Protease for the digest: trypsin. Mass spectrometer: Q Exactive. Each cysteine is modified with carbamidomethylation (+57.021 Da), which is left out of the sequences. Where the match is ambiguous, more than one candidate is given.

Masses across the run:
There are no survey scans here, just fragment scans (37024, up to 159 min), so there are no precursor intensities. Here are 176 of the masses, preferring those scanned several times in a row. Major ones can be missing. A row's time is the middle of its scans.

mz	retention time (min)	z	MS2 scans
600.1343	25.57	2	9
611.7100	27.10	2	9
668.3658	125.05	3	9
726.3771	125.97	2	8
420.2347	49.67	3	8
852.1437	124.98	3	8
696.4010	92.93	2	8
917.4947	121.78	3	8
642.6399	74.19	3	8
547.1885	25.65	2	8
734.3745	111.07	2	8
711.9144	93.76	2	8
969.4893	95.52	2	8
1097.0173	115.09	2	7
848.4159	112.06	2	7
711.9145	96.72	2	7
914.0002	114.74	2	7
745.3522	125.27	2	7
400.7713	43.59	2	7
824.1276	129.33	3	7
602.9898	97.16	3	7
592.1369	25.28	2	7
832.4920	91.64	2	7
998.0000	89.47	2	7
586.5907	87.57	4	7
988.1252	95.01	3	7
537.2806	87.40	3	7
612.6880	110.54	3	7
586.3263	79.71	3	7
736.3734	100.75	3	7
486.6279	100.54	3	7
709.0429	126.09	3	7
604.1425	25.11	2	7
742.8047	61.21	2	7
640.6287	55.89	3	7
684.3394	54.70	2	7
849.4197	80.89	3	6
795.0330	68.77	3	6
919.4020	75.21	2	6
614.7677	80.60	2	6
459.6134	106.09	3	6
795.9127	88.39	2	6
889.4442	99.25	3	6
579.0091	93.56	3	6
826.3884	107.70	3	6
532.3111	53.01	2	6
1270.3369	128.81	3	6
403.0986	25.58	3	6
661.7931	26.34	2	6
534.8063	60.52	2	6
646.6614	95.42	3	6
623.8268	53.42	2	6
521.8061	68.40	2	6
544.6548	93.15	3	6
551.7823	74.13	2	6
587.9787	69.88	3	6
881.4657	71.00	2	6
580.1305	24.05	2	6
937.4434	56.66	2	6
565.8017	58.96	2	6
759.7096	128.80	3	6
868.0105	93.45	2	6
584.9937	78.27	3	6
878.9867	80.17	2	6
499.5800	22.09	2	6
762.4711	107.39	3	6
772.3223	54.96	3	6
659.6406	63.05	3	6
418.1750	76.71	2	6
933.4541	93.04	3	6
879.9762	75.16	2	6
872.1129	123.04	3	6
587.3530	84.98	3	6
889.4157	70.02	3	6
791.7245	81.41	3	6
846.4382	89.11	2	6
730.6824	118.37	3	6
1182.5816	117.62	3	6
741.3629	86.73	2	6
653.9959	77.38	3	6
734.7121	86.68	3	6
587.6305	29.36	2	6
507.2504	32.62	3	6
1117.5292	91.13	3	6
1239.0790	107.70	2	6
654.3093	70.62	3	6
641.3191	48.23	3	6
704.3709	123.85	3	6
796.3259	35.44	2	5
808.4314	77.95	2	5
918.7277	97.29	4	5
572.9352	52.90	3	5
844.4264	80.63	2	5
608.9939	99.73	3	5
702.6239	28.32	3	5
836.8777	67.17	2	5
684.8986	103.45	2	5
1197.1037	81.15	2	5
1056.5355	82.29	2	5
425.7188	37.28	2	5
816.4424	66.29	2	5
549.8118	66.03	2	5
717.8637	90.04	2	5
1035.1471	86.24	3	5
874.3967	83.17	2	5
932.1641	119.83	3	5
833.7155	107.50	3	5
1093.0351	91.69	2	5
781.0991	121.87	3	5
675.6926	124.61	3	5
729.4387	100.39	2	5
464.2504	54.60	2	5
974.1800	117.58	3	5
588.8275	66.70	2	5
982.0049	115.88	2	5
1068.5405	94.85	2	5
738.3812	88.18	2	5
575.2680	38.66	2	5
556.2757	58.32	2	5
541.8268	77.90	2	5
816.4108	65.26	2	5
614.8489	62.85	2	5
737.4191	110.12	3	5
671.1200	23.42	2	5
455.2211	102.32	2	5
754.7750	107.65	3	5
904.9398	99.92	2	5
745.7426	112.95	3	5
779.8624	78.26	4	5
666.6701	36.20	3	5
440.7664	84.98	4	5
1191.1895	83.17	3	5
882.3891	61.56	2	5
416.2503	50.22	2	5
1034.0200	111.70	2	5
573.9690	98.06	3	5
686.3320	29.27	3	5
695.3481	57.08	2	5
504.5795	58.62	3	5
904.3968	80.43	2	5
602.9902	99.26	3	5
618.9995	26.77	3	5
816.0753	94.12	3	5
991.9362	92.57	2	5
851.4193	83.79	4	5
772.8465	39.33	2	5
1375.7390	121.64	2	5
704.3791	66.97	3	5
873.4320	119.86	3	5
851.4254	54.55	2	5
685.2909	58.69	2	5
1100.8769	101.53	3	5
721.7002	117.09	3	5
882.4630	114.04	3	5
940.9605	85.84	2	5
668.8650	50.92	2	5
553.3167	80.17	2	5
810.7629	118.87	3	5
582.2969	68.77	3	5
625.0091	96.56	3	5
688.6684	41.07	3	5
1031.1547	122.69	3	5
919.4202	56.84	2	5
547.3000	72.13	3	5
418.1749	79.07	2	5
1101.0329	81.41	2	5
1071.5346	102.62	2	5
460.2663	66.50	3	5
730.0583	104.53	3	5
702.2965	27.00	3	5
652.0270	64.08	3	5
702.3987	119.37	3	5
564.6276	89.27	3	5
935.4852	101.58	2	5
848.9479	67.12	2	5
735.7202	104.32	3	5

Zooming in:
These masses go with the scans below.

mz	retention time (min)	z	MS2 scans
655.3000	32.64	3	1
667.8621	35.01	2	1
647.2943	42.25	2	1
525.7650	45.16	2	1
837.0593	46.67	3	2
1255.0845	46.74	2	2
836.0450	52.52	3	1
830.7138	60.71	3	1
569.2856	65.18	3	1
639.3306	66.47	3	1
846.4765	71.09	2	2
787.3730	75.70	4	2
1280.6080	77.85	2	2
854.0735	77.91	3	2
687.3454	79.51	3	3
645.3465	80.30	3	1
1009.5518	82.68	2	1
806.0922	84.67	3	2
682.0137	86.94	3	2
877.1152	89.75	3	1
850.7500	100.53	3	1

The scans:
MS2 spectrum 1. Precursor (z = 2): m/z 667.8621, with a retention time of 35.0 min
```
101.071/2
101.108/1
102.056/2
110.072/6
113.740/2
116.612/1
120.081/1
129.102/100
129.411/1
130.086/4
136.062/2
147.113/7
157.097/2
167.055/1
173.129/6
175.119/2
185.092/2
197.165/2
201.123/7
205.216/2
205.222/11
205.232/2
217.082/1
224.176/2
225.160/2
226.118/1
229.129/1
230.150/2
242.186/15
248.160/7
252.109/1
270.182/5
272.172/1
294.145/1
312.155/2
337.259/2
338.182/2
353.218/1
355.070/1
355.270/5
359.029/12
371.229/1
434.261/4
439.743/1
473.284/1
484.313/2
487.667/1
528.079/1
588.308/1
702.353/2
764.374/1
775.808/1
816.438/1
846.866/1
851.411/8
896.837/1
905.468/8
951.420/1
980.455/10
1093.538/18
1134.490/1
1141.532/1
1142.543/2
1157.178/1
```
Possible identities:
#1 LKLESTNDSVTK (0.99)
Peak annotations: 101.108 imm(K) | 102.056 imm(E) | 129.102 y1-H2O | 130.086 y1-NH3 | 147.113 y1 | 224.176 b2-H2O | 225.160 b2-NH3 | 230.150 y2-H2O | 242.186 b2 | 248.160 y2 | 337.259 b3-H2O | 353.218 internal KLE-H2O | 355.270 b3 | 371.229 internal KLE | 434.261 y4 | 484.313 b4 | 764.374 y7 | 851.411 y8 | 980.455 y9 | 1093.538 y10

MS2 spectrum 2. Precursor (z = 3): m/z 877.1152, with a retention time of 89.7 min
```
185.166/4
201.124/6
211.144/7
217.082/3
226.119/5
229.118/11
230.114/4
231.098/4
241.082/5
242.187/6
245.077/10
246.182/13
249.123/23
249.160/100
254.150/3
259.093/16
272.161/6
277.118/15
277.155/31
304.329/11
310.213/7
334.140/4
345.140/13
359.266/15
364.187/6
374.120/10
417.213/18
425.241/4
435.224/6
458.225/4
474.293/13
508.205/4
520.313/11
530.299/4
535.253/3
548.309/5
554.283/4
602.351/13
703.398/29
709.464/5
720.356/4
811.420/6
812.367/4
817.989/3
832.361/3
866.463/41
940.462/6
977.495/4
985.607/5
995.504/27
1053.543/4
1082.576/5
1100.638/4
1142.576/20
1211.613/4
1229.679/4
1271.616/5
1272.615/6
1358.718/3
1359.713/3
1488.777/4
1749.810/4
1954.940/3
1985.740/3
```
Possible identities:
#1 YLSAIKPLVDEEEFEYTQDLVK (0.99)
Peak annotations: 201.124 internal LS | 211.144 internal PL | 217.082 internal DE-CO | 229.118 internal DL | 230.114 internal TQ | 231.098 internal EE-CO | 241.082 internal EE-H2O | 242.187 internal IK | 245.077 internal DE | 246.182 y2 | 249.123 internal EF-CO | 249.160 a2 | 254.150 internal LSA-H2O | 259.093 internal EE | 272.161 internal LSA | 277.118 internal EF | 277.155 b2 | 310.213 internal PLV | 345.140 internal TQD | 359.266 y3 | 364.187 b3 | 374.120 internal DEE | 417.213 b4-H2O | 425.241 internal PLVD | 435.224 b4 | 458.225 internal TQDL | 474.293 y4 | 508.205 internal YTQD | 520.313 a5 | 530.299 b5-H2O | 548.309 b5 | 554.283 internal PLVDE | 602.351 y5 | 703.398 y6 | 866.463 y7 | 977.495 y8-H2O | 985.607 b9 | 995.504 y8 | 1100.638 b10 | 1142.576 y9 | 1229.679 b11 | 1271.616 y10 | 1272.615 y10+i | 1358.718 b12 | 1359.713 b12+i

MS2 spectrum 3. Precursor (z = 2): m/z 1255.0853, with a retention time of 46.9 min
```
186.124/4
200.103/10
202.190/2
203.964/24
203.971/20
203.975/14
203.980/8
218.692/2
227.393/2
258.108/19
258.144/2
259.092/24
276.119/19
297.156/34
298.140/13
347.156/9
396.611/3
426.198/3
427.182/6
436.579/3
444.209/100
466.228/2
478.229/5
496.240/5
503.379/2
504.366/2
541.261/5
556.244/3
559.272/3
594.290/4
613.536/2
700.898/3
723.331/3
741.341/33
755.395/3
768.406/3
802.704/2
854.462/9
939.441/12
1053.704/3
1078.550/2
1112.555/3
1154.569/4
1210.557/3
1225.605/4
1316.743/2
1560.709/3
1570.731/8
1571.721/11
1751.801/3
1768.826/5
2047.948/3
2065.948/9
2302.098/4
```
Possible identities:
#1 KEAETPVVNGEASEEPTPAEPAQE (0.90)
Peak annotations: 200.103 internal AQ | 258.108 y2-H2O | 258.144 b2 | 259.092 y2-NH3 | 276.119 y2 | 297.156 internal PAQ | 298.140 internal PAE | 347.156 y3 | 426.198 y4-H2O | 427.182 y4-NH3 | 444.209 y4 | 466.228 internal PAEPA | 496.240 internal PTPAE | 541.261 b5-H2O | 559.272 b5 | 594.290 internal PAEPAQ | 723.331 y7-H2O | 741.341 y7 | 755.395 b7 | 854.462 b8 | 939.441 y9 | 1154.569 b11 | 1225.605 b12 | 1570.731 b15 | 1571.721 b15+i | 1751.801 b17-NH3 | 1768.826 b17 | 2047.948 b20-H2O | 2065.948 b20

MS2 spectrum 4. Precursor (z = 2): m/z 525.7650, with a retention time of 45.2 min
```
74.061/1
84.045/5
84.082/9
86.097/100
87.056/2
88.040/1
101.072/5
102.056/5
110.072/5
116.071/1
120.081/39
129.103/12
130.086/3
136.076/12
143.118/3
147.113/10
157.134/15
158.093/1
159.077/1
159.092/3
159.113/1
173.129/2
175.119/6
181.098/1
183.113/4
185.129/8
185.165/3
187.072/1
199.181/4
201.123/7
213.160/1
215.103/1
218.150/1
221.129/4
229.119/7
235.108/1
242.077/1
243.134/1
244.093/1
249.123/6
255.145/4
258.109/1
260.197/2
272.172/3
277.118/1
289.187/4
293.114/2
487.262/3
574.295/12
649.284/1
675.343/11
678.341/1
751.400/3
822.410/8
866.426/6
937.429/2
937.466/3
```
Possible identities:
#1 LDFTSTNPR (0.99)
Peak annotations: 74.061 imm(T) | 86.097 imm(L/I) | 87.056 imm(N) | 88.040 imm(D) | 120.081 imm(F) | 158.093 y1-NH3 | 175.119 y1 | 201.123 a2 | 221.129 internal FT-CO | 229.119 b2 | 249.123 internal FT | 255.145 y2-NH3 | 272.172 y2 | 487.262 y4 | 574.295 y5 | 675.343 y6 | 822.410 y7
Likely also present: IADGYELAAK, 2+, precursor 525.78. Ions: 147.113 y1 | 185.129 b2 | 218.150 y2 | 289.187 y3 | 649.284 b6 | 751.400 y7 | 866.426 y8 | 937.466 y9

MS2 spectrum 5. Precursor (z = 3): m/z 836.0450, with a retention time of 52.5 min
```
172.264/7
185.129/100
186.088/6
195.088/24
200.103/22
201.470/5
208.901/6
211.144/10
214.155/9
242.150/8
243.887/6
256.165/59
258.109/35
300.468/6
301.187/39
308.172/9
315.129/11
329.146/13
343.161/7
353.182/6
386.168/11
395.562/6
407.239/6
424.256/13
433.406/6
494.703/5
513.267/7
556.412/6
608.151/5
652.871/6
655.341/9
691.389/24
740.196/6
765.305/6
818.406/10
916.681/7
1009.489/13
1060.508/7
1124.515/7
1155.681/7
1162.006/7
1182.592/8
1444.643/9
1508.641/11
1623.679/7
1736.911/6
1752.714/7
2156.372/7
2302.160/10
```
Possible identities:
#1 AIAADAQIEDGPDDDGNM[Oxidation]FSRPGK (0.90)
Peak annotations: 185.129 b2 | 200.103 internal AQ | 214.155 internal QI-CO | 242.150 internal QI | 256.165 b3 | 258.109 internal AAD | 301.187 y3 | 315.129 internal DAQ | 329.146 internal AADA | 386.168 internal ADAQ | 513.267 b6 | 691.389 y6 | 1009.489 y9 | 1124.515 y10 | 1444.643 y14-CH4SO | 1508.641 y14 | 1623.679 y15 | 1752.714 y16

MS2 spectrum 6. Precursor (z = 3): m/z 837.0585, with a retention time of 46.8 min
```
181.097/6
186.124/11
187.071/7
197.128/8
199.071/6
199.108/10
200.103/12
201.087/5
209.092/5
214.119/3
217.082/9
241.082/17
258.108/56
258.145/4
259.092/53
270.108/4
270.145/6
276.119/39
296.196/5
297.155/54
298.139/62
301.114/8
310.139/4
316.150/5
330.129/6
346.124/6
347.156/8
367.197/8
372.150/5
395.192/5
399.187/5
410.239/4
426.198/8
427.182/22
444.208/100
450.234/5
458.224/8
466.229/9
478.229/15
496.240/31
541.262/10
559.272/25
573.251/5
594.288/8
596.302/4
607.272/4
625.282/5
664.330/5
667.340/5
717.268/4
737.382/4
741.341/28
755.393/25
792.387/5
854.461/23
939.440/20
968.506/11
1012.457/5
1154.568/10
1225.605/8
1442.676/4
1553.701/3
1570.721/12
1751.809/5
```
The same neutral mass as scan 3, in a different charge state and at about the same time. The peaks in common include that scan's b11, b12, b15, y2, y3, y4, y7 and y9.
Possible identities:
#1 KEAETPVVNGEASEEPTPAEPAQE (0.99)
Peak annotations: 181.097 internal TP-H2O | 186.124 internal VN-CO | 187.071 internal GE | 197.128 internal PV | 199.071 internal SE-H2O | 199.108 internal TP | 200.103 internal AQ | 201.087 internal EA | 214.119 internal VN | 217.082 internal SE | 258.108 y2-H2O | 258.145 b2 | 259.092 y2-NH3 | 270.145 internal TPA | 276.119 y2 | 296.196 internal PVV | 297.155 internal PAQ | 298.139 internal PAE | 301.114 internal NGE | 330.129 y3-NH3 | 346.124 internal SEE | 347.156 y3 | 367.197 internal PTPA | 372.150 internal NGEA | 395.192 internal PAEP | 399.187 internal AETP | 410.239 internal PVVN | 426.198 y4-H2O | 427.182 y4-NH3 | 444.208 y4 | 458.224 b4 | 466.229 internal PAEPA | 496.240 internal PTPAE | 541.262 b5-H2O | 559.272 b5 | 573.251 y5 | 594.288 internal PAEPAQ | 596.302 internal PVVNGE | 737.382 b7-H2O | 741.341 y7 | 755.393 b7 | 854.461 b8 | 939.440 y9 | 968.506 b9 | 1154.568 b11 | 1225.605 b12 | 1553.701 b15-NH3 | 1570.721 b15 | 1751.809 b17-NH3

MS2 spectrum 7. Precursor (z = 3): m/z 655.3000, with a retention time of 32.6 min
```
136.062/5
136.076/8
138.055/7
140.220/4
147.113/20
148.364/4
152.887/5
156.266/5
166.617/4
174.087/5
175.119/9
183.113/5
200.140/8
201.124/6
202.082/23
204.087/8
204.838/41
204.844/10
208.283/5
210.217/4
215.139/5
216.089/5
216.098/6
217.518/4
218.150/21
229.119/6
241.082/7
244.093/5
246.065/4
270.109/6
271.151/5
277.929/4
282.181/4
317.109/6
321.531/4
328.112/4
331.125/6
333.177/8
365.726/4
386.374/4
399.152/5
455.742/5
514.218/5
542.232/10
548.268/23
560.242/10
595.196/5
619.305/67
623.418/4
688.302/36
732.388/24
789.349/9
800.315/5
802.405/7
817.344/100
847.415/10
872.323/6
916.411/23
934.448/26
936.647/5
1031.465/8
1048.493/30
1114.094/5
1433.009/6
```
Possible identities:
#1 NRDSSQEVNSDLASQDAK (0.90)
Peak annotations: 147.113 y1 | 174.087 internal NS-CO | 200.140 y2-H2O | 201.124 y2-NH3 | 202.082 internal NS | 216.098 internal SQ | 218.150 y2 | 229.119 internal EV | 244.093 internal QD | 271.151 b2 | 317.109 internal NSD | 331.125 internal SQD | 333.177 y3 | 542.232 b5-H2O | 548.268 y5 | 560.242 b5 | 619.305 y6 | 688.302 b6 | 732.388 y7 | 789.349 a7 | 800.315 b7-NH3 | 817.344 b7 | 847.415 y8 | 916.411 b8 | 934.448 y9 | 1031.465 y10-NH3 | 1048.493 y10

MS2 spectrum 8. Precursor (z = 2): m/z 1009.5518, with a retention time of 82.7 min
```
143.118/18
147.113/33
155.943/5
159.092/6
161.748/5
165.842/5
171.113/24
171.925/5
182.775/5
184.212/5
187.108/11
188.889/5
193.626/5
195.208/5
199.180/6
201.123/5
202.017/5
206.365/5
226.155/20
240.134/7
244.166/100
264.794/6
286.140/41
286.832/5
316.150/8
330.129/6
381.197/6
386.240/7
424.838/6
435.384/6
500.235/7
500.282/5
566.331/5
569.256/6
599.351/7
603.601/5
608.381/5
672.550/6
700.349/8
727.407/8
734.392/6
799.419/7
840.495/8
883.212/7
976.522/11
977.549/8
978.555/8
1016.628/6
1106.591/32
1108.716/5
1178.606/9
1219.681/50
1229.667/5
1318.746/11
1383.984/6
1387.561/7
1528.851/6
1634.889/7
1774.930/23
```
Possible identities:
#1 GLDVDSLVIEHIQVNAAPK (0.99)
Peak annotations: 143.118 a2 | 147.113 y1 | 171.113 b2 | 201.123 internal SL | 226.155 y2-H2O | 240.134 internal AAP | 244.166 y2 | 286.140 b3 | 316.150 internal DSL | 330.129 internal DVD | 386.240 y4 | 500.235 b5 | 500.282 y5 | 569.256 b6-H2O | 599.351 y6 | 700.349 b7 | 727.407 y7 | 799.419 b8 | 840.495 y8 | 977.549 y9 | 978.555 y9+i | 1106.591 y10 | 1178.606 b11 | 1219.681 y11 | 1318.746 y12 | 1774.930 b17

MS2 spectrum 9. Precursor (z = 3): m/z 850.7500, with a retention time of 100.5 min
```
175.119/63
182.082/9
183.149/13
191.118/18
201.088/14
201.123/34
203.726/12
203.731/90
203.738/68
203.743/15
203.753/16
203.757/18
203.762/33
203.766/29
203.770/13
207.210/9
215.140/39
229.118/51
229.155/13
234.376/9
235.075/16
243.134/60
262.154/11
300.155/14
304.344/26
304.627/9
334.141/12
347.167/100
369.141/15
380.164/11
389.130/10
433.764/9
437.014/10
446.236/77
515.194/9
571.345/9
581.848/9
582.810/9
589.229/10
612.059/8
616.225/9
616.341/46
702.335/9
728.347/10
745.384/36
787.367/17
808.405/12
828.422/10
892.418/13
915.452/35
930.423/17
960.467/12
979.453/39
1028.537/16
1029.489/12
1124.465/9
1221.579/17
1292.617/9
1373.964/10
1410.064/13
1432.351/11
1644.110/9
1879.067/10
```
Possible identities:
#1 IEVEEQMAVVEAELSM[Oxidation]EGIVGDR via the M+1 peak (0.90)
Peak annotations: 175.119 y1 | 201.088 internal EA | 201.123 internal LS | 215.140 a2 | 229.118 internal EV | 235.075 internal SM[Oxidation] | 243.134 b2 | 300.155 internal VEA | 347.167 y3 | 446.236 y4 | 616.341 y6 | 728.347 b6 | 745.384 y7 | 828.422 y8-CH4SO | 892.418 y8 | 915.452 y9-CH4SO | 930.423 b8 | 979.453 y9 | 1028.537 y10-CH4SO | 1029.489 b9 | 1221.579 y11 | 1292.617 y12

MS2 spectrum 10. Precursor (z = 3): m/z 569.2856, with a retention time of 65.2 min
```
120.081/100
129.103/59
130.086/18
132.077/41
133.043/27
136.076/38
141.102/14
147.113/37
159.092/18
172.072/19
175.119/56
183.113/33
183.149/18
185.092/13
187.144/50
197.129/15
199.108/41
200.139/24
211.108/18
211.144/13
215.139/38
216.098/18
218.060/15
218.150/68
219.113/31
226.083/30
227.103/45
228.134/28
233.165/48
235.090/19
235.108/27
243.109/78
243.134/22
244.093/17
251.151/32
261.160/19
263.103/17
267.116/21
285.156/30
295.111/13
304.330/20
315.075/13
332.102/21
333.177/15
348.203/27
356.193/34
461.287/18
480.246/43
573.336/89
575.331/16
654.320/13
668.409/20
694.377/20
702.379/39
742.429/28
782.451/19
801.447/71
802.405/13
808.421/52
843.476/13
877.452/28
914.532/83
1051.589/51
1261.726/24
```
Possible identities:
#1 NQLTTNPENTIFDAK (0.99)
Peak annotations: 120.081 imm(F) | 129.103 y1-H2O | 130.086 y1-NH3 | 147.113 y1 | 200.139 y2-H2O | 218.150 y2 | 226.083 b2-NH3 | 243.109 b2 | 333.177 y3 | 356.193 b3 | 480.246 y4 | 654.320 b6-H2O | 694.377 y6 | 808.421 y7
Likely also present: INGCPLHLVEPSTLR, 3+, precursor 569.31. Ions: 175.119 y1 | 228.134 b2 | 285.156 b3 | 573.336 y5 | 702.379 y6 | 801.447 y7 | 914.532 y8 | 1051.589 y9 | 1261.726 y11

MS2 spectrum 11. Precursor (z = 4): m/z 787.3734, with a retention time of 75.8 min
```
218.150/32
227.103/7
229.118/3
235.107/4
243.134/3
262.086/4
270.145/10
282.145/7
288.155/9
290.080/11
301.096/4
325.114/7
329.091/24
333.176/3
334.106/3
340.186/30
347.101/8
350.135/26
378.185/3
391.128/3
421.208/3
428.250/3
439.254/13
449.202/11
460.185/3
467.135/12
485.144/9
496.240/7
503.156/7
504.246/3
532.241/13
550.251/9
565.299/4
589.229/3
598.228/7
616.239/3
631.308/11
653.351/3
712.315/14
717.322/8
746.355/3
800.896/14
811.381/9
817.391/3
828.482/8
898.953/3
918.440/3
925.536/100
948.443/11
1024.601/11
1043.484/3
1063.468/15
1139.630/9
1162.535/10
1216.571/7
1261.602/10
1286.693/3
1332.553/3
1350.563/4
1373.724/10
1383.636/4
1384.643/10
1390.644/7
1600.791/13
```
Possible identities:
#1 EGCSSLKPTTCEPVPLEVVDHVSEYDAK (0.99)
Peak annotations: 218.150 y2 | 270.145 internal SSL-H2O | 288.155 internal SSL | 329.091 b3-H2O | 333.176 y3 | 340.186 internal PLE | 347.101 b3 | 350.135 internal YDA | 391.128 internal TCE | 421.208 y11^3 | 428.250 internal KPTT | 439.254 internal VPLE | 460.185 internal PTTC | 496.240 y4 | 503.156 b5-H2O | 532.241 y9^2 | 589.229 internal PTTCE | 616.239 b6-H2O | 631.308 y11^2 | 653.351 internal PLEVVD | 712.315 y6 | 800.896 y14^2 | 811.381 y7 | 898.953 y16^2 | 948.443 y8 | 1043.484 y18^2 | 1063.468 y9 | 1162.535 y10 | 1261.602 y11 | 1332.553 b12-H2O | 1350.563 b12 | 1390.644 y12 | 1600.791 y14

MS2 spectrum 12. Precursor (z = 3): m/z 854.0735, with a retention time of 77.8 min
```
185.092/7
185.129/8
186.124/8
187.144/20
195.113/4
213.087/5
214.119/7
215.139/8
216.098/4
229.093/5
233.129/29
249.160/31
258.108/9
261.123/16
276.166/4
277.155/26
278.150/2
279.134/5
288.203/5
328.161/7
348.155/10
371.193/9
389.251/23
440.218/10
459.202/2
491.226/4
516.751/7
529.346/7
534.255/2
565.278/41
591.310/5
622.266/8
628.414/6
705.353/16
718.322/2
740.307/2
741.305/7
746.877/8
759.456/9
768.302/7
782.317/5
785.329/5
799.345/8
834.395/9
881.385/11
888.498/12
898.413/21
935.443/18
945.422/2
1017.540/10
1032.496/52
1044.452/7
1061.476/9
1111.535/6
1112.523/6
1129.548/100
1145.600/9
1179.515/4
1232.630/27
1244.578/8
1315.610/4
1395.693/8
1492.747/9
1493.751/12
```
Possible identities:
#1 IYYMNNVYLAADPPTENSDITR (0.99)
Peak annotations: 185.092 internal DP-CO | 185.129 internal LA | 186.124 y3-H2O^2 | 187.144 internal IT-CO | 195.113 internal PP | 213.087 internal DP | 214.119 internal NV | 215.139 internal IT | 229.093 internal NN | 249.160 a2 | 258.108 internal AAD | 276.166 y2 | 277.155 b2 | 328.161 internal NNV | 371.193 internal LAAD | 389.251 y3 | 440.218 b3 | 459.202 internal MNNV | 491.226 internal NNVY | 516.751 y9^2 | 565.278 y10^2 | 591.310 y5 | 705.353 y6 | 782.317 b6-NH3 | 799.345 b6 | 834.395 y7 | 881.385 b7-NH3 | 898.413 b7 | 935.443 y8 | 1032.496 y9 | 1044.452 b8-NH3 | 1061.476 b8 | 1111.535 y10-H2O | 1112.523 y10-NH3 | 1129.548 y10 | 1244.578 y11 | 1315.610 y12

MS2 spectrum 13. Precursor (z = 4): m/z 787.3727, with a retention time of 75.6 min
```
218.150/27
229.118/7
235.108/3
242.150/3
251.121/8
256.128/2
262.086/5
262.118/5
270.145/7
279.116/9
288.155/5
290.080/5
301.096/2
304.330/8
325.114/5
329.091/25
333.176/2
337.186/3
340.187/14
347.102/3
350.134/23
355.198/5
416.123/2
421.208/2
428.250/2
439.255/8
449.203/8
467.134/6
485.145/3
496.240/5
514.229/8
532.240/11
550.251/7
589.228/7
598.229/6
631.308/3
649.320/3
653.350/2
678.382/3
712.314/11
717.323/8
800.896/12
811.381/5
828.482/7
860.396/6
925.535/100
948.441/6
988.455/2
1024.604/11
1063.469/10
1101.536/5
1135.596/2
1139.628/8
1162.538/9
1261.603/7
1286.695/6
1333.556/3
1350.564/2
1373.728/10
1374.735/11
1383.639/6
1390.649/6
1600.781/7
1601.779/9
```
Same precursor as scan 11 and at about the same time. Shared peaks include scan 11's y9^2, y10, y11, y11^2, y11^3, y12, y14 and y14^2.
Possible identities:
#1 EGCSSLKPTTCEPVPLEVVDHVSEYDAK (0.90)
Peak annotations: 218.150 y2 | 329.091 b3-H2O | 333.176 y3 | 340.187 internal PLE | 347.102 b3 | 350.134 internal YDA | 416.123 b4-H2O | 421.208 y11^3 | 428.250 internal KPTT | 439.255 internal VPLE | 496.240 y4 | 532.240 y9^2 | 589.228 internal PTTCE | 631.308 y11^2 | 653.350 internal PLEVVD | 712.314 y6 | 800.896 y14^2 | 811.381 y7 | 948.441 y8 | 1063.469 y9 | 1162.538 y10 | 1261.603 y11 | 1350.564 b12 | 1390.649 y12 | 1600.781 y14 | 1601.779 y14+i
Likely also present: TVSFDVPPQEILTK, 2+, precursor 787.43. Ions: 288.155 b3 | 550.251 b5 | 649.320 b6 | 828.482 y7 | 925.535 y8 | 1024.604 y9 | 1139.628 y10 | 1286.695 y11 | 1373.728 y12

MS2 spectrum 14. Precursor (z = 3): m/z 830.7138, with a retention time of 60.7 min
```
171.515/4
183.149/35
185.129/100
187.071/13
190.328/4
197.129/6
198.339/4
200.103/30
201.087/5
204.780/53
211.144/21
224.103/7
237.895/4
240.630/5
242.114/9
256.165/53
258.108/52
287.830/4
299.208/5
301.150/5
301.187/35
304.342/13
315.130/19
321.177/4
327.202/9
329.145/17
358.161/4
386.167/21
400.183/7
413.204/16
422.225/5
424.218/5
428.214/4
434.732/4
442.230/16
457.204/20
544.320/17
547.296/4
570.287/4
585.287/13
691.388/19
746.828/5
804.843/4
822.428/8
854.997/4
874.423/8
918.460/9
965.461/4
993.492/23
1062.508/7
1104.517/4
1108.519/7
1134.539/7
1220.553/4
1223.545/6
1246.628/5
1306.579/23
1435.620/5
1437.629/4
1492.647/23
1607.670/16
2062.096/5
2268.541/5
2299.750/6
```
Relative to scan 5, the neutral mass is about 15.99 Da lighter. The peaks in common include scan 5's b2, b3, y3 and y6. Moved by the same mass: scan 5's y9 to 993.492, y10 to 1108.519, y14 to 1492.647, y15 to 1607.670.
Possible identities:
#1 AIAADAQIEDGPDDDGNMFSRPGK (0.99)
Peak annotations: 185.129 b2 | 187.071 internal AD | 200.103 internal AQ | 256.165 b3 | 258.108 internal AAD | 299.208 a4 | 301.187 y3 | 315.130 internal DAQ | 327.202 b4 | 329.145 internal AADA | 358.161 internal IED | 386.167 internal ADAQ | 424.218 b5-H2O | 428.214 internal DAQI | 442.230 b5 | 544.320 y5 | 691.388 y6 | 746.828 y14^2 | 822.428 y7 | 918.460 y8-H2O | 993.492 y9 | 1108.519 y10 | 1134.539 b12-H2O | 1223.545 y11 | 1435.620 y13 | 1492.647 y14 | 1607.670 y15

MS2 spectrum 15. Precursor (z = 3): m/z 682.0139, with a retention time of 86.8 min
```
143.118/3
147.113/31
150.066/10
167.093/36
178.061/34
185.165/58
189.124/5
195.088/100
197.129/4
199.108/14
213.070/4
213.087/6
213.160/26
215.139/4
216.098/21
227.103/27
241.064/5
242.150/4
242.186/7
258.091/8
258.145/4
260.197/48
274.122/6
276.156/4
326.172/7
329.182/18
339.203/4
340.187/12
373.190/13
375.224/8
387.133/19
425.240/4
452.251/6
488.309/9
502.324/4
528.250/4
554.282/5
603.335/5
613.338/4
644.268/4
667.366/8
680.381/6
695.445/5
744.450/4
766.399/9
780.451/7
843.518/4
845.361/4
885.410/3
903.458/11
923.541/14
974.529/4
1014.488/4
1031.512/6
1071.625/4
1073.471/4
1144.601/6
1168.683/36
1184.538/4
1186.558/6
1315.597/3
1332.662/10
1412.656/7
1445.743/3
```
Possible identities:
#1 VLCPELGMLQHYDIN[Deamidated]LK (0.99)
Peak annotations: 147.113 y1 | 185.165 a2 | 213.160 b2 | 242.186 y2-H2O | 260.197 y2 | 340.187 internal PEL | 373.190 b3 | 375.224 y3 | 387.133 internal CPE | 488.309 y4 | 528.250 internal PELGM | 603.335 y5 | 766.399 y6 | 903.458 y7 | 1014.488 y8-NH3 | 1031.512 y8 | 1144.601 y9 | 1332.662 y11 | 1445.743 y12

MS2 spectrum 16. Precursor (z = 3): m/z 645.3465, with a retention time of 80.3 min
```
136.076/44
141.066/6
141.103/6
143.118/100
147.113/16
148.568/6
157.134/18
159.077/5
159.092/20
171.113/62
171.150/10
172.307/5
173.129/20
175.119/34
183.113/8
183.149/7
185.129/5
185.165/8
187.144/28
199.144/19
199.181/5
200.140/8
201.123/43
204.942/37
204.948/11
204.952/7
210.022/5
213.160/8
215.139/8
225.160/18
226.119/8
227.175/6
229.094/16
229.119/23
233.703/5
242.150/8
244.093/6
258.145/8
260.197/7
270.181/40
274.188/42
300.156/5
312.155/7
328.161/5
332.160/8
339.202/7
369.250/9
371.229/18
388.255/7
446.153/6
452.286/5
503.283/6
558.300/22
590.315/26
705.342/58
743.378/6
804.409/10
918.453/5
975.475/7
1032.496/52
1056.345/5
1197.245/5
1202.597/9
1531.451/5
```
Possible identities:
#1 GIVVYSLGIGGNVDSDQLK (0.99)
Peak annotations: 136.076 imm(Y) | 143.118 a2 | 147.113 y1 | 171.113 b2 | 171.150 internal VV-CO | 173.129 internal SL-CO | 183.113 internal SL-H2O | 185.165 internal IV-CO | 199.144 internal VV | 201.123 internal SL | 213.160 internal IV | 229.094 internal GGN | 242.150 internal QL | 244.093 internal DQ | 258.145 internal SLG | 260.197 y2 | 270.181 b3 | 328.161 internal GGNV | 369.250 b4 | 371.229 y3-NH3 | 388.255 y3 | 446.153 internal DSDQ | 503.283 y4 | 590.315 y5 | 705.342 y6 | 804.409 y7 | 918.453 y8 | 975.475 y9 | 1032.496 y10 | 1202.597 y12

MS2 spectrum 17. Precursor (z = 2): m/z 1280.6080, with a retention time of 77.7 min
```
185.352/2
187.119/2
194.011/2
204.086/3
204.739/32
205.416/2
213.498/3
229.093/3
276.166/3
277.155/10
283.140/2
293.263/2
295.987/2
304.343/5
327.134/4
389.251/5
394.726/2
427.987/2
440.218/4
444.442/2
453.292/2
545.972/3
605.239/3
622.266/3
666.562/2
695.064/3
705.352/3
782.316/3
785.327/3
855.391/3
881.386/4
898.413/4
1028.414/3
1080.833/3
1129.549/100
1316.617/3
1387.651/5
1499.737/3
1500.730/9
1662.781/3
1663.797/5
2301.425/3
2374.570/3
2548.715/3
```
Same neutral mass as scan 12, in a different charge state and at about the same time. The peaks in common include scan 12's b2, b3, b7, y2, y3, y6 and y10.
Possible identities:
#1 IYYMNNVYLAADPPTENSDITR (0.90)
Peak annotations: 229.093 internal NN | 276.166 y2 | 277.155 b2 | 327.134 internal YY | 389.251 y3 | 440.218 b3 | 705.352 y6 | 782.316 b6-NH3 | 881.386 b7-NH3 | 898.413 b7 | 1129.549 y10 | 1499.737 y14

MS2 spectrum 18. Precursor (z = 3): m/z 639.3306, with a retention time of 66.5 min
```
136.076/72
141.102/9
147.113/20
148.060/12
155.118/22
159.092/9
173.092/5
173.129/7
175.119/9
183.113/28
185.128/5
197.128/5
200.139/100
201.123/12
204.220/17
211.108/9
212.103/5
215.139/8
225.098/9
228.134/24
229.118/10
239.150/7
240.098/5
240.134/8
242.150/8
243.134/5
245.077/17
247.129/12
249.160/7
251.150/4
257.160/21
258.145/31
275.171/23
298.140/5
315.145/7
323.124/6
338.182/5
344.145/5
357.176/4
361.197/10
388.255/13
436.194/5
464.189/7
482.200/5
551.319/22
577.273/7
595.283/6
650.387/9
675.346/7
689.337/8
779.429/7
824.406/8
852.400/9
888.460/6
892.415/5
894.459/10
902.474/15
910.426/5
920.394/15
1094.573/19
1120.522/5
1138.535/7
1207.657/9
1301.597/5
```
Possible identities:
#1 NLEQSHLSLDEVYIQK (0.99)
Peak annotations: 136.076 imm(Y) | 147.113 y1 | 173.129 internal LS-CO | 183.113 internal LS-H2O | 200.139 a2 | 201.123 internal LS | 211.108 b2-NH3 | 215.139 internal LE-CO | 225.098 internal SH | 228.134 b2 | 229.118 internal LD | 242.150 internal IQ | 243.134 internal LE | 245.077 internal DE | 251.150 internal HL | 257.160 y2-H2O | 258.145 y2-NH3 | 275.171 y2 | 338.182 internal SHL | 344.145 internal DEV | 357.176 b3 | 388.255 y3 | 482.200 internal EQSH | 551.319 y4 | 650.387 y5 | 779.429 y6 | 892.415 b8-NH3 | 894.459 y7 | 1094.573 y9 | 1120.522 b10-NH3 | 1207.657 y10

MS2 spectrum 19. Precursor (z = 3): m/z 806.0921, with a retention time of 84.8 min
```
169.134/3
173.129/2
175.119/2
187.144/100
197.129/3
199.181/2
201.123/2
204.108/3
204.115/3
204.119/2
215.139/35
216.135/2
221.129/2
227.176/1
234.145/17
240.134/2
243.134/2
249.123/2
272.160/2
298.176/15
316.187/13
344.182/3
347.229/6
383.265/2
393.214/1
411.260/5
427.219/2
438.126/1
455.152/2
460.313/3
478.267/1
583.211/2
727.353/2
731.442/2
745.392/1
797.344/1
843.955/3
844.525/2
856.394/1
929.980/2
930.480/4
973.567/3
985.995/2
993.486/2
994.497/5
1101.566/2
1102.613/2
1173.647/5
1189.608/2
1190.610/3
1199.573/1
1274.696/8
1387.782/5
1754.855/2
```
Possible identities:
#1 TITIEGDGNQLTAEELRDIISK (0.99)
Peak annotations: 173.129 internal IS-CO | 187.144 a2 | 197.129 b2-H2O | 199.181 internal II-CO | 201.123 internal IS | 215.139 b2 | 216.135 y2-H2O | 227.176 internal II | 234.145 y2 | 243.134 internal IE | 298.176 b3-H2O | 316.187 b3 | 344.182 internal TIE | 347.229 y3 | 411.260 b4-H2O | 460.313 y4 | 731.442 y6 | 843.955 y15^2 | 844.525 y7 | 929.980 y17^2 | 930.480 y17^2+i | 973.567 y8 | 985.995 y18-NH3^2 | 994.497 y18^2 | 1101.566 y20^2 | 1102.613 y9 | 1173.647 y10 | 1274.696 y11 | 1387.782 y12

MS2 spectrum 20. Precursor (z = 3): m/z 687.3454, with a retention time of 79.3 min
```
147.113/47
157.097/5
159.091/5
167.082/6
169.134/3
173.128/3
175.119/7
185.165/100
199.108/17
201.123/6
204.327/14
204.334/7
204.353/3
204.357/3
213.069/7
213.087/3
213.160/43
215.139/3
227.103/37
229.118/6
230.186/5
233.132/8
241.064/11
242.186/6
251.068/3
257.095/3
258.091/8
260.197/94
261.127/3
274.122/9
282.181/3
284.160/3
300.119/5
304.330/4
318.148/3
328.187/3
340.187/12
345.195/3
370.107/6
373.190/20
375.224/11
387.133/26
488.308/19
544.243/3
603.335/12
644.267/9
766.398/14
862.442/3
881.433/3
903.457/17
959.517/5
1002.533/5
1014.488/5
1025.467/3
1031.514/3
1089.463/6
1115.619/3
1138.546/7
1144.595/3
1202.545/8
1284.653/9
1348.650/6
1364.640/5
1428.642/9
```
Against scan 15, the neutral mass is about 15.99 Da heavier. Recurring here: that scan's y2, y3, y4, y5, y6, y7, y8 and y9. Shifted by that mass: that scan's y11 to 1348.650.
Possible identities:
#1 VLCPELGM[Oxidation]LQHYDIN[Deamidated]LK (0.98)
Peak annotations: 147.113 y1 | 185.165 a2 | 199.108 internal PE-CO | 201.123 internal DI-CO | 213.160 b2 | 227.103 internal PE | 229.118 internal DI | 233.132 internal M[Oxidation]L-CO | 242.186 y2-H2O | 258.091 internal CP | 260.197 y2 | 261.127 internal M[Oxidation]L | 274.122 internal LC | 318.148 internal LGM[Oxidation] | 340.187 internal PEL | 345.195 a3 | 373.190 b3 | 375.224 y3 | 387.133 internal CPE | 488.308 y4 | 544.243 internal PELGM[Oxidation] | 603.335 y5 | 766.398 y6 | 903.457 y7 | 1014.488 y8-NH3 | 1031.514 y8 | 1144.595 y9 | 1284.653 y11-CH4SO | 1348.650 y11

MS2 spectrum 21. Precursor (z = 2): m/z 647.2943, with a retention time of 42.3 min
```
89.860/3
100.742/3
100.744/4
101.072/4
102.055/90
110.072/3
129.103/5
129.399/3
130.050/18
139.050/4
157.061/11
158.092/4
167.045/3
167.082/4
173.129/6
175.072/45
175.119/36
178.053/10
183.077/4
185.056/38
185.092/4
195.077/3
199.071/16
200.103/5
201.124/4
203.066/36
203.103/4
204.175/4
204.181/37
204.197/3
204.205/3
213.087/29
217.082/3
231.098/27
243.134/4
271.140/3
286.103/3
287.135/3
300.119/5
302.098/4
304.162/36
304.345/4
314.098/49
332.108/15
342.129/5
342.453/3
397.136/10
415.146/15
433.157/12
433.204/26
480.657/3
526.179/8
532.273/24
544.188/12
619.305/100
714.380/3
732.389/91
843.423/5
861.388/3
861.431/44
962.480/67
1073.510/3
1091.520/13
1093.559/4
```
Possible identities:
#1 DSETELSVEER (0.99)
Peak annotations: 102.055 imm(E) | 158.092 y1-NH3 | 173.129 internal LS-CO | 175.072 a2 | 175.119 y1 | 185.056 b2-H2O | 199.071 internal SE-H2O | 201.124 internal LS | 203.066 b2 | 203.103 internal ET-CO | 213.087 internal ET-H2O | 217.082 internal SE | 231.098 internal ET | 243.134 internal EL | 287.135 y2-NH3 | 304.162 y2 | 314.098 b3-H2O | 332.108 b3 | 415.146 b4-H2O | 433.157 b4 | 433.204 y3 | 532.273 y4 | 544.188 b5-H2O | 619.305 y5 | 714.380 y6-H2O | 732.389 y6 | 843.423 y7-H2O | 861.388 b8 | 861.431 y7 | 962.480 y8 | 1073.510 y9-H2O | 1091.520 y9

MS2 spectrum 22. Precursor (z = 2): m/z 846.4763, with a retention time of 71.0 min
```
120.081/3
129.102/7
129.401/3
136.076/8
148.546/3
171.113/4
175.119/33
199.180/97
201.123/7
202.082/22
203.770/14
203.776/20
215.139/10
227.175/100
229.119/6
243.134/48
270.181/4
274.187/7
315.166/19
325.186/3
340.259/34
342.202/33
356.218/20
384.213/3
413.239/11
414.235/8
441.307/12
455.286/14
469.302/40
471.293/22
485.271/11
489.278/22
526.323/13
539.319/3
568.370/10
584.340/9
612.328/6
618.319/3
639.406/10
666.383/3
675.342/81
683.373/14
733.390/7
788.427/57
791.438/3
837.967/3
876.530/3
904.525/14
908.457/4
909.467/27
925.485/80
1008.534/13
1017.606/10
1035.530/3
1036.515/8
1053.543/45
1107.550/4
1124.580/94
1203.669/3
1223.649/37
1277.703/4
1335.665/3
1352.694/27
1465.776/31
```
Possible identities:
#1 LILEVAQHLGENTVR (0.99)
Peak annotations: 171.113 internal VA | 175.119 y1 | 199.180 a2 | 201.123 internal TV | 215.139 internal LE-CO | 227.175 b2 | 229.119 internal EV | 243.134 internal LE | 274.187 y2 | 315.166 internal NTV | 340.259 b3 | 342.202 internal LEV | 356.218 internal ILE | 413.239 internal LEVA | 441.307 a4 | 455.286 internal ILEV | 469.302 b4 | 489.278 y4 | 568.370 b5 | 612.328 y11^2 | 618.319 y5 | 639.406 b6 | 675.342 y6 | 733.390 y13^2 | 788.427 y7 | 837.967 p-NH3^2 | 876.530 a8 | 904.525 b8 | 908.457 y8-NH3 | 925.485 y8 | 1017.606 b9 | 1035.530 y9-H2O | 1036.515 y9-NH3 | 1053.543 y9 | 1107.550 y10-NH3 | 1124.580 y10 | 1203.669 b11 | 1223.649 y11 | 1335.665 y12-NH3 | 1352.694 y12 | 1465.776 y13

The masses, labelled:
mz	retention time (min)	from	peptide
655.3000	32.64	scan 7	NRDSSQEVNSDLASQDAK
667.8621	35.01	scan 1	LKLESTNDSVTK
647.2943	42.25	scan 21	DSETELSVEER
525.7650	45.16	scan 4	LDFTSTNPR
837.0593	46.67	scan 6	KEAETPVVNGEASEEPTPAEPAQE
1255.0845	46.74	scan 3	KEAETPVVNGEASEEPTPAEPAQE
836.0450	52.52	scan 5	AIAADAQIEDGPDDDGNM[Oxidation]FSRPGK
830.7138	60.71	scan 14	AIAADAQIEDGPDDDGNMFSRPGK
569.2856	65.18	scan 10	NQLTTNPENTIFDAK
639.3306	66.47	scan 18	NLEQSHLSLDEVYIQK
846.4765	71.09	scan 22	LILEVAQHLGENTVR
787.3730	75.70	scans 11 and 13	EGCSSLKPTTCEPVPLEVVDHVSEYDAK
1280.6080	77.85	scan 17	IYYMNNVYLAADPPTENSDITR
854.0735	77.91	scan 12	IYYMNNVYLAADPPTENSDITR
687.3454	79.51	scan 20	VLCPELGM[Oxidation]LQHYDIN[Deamidated]LK
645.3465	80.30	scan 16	GIVVYSLGIGGNVDSDQLK
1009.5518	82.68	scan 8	GLDVDSLVIEHIQVNAAPK
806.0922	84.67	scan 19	TITIEGDGNQLTAEELRDIISK
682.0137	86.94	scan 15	VLCPELGMLQHYDIN[Deamidated]LK
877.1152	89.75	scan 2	YLSAIKPLVDEEEFEYTQDLVK
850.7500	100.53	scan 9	IEVEEQMAVVEAELSM[Oxidation]EGIVGDR via the M+1 peak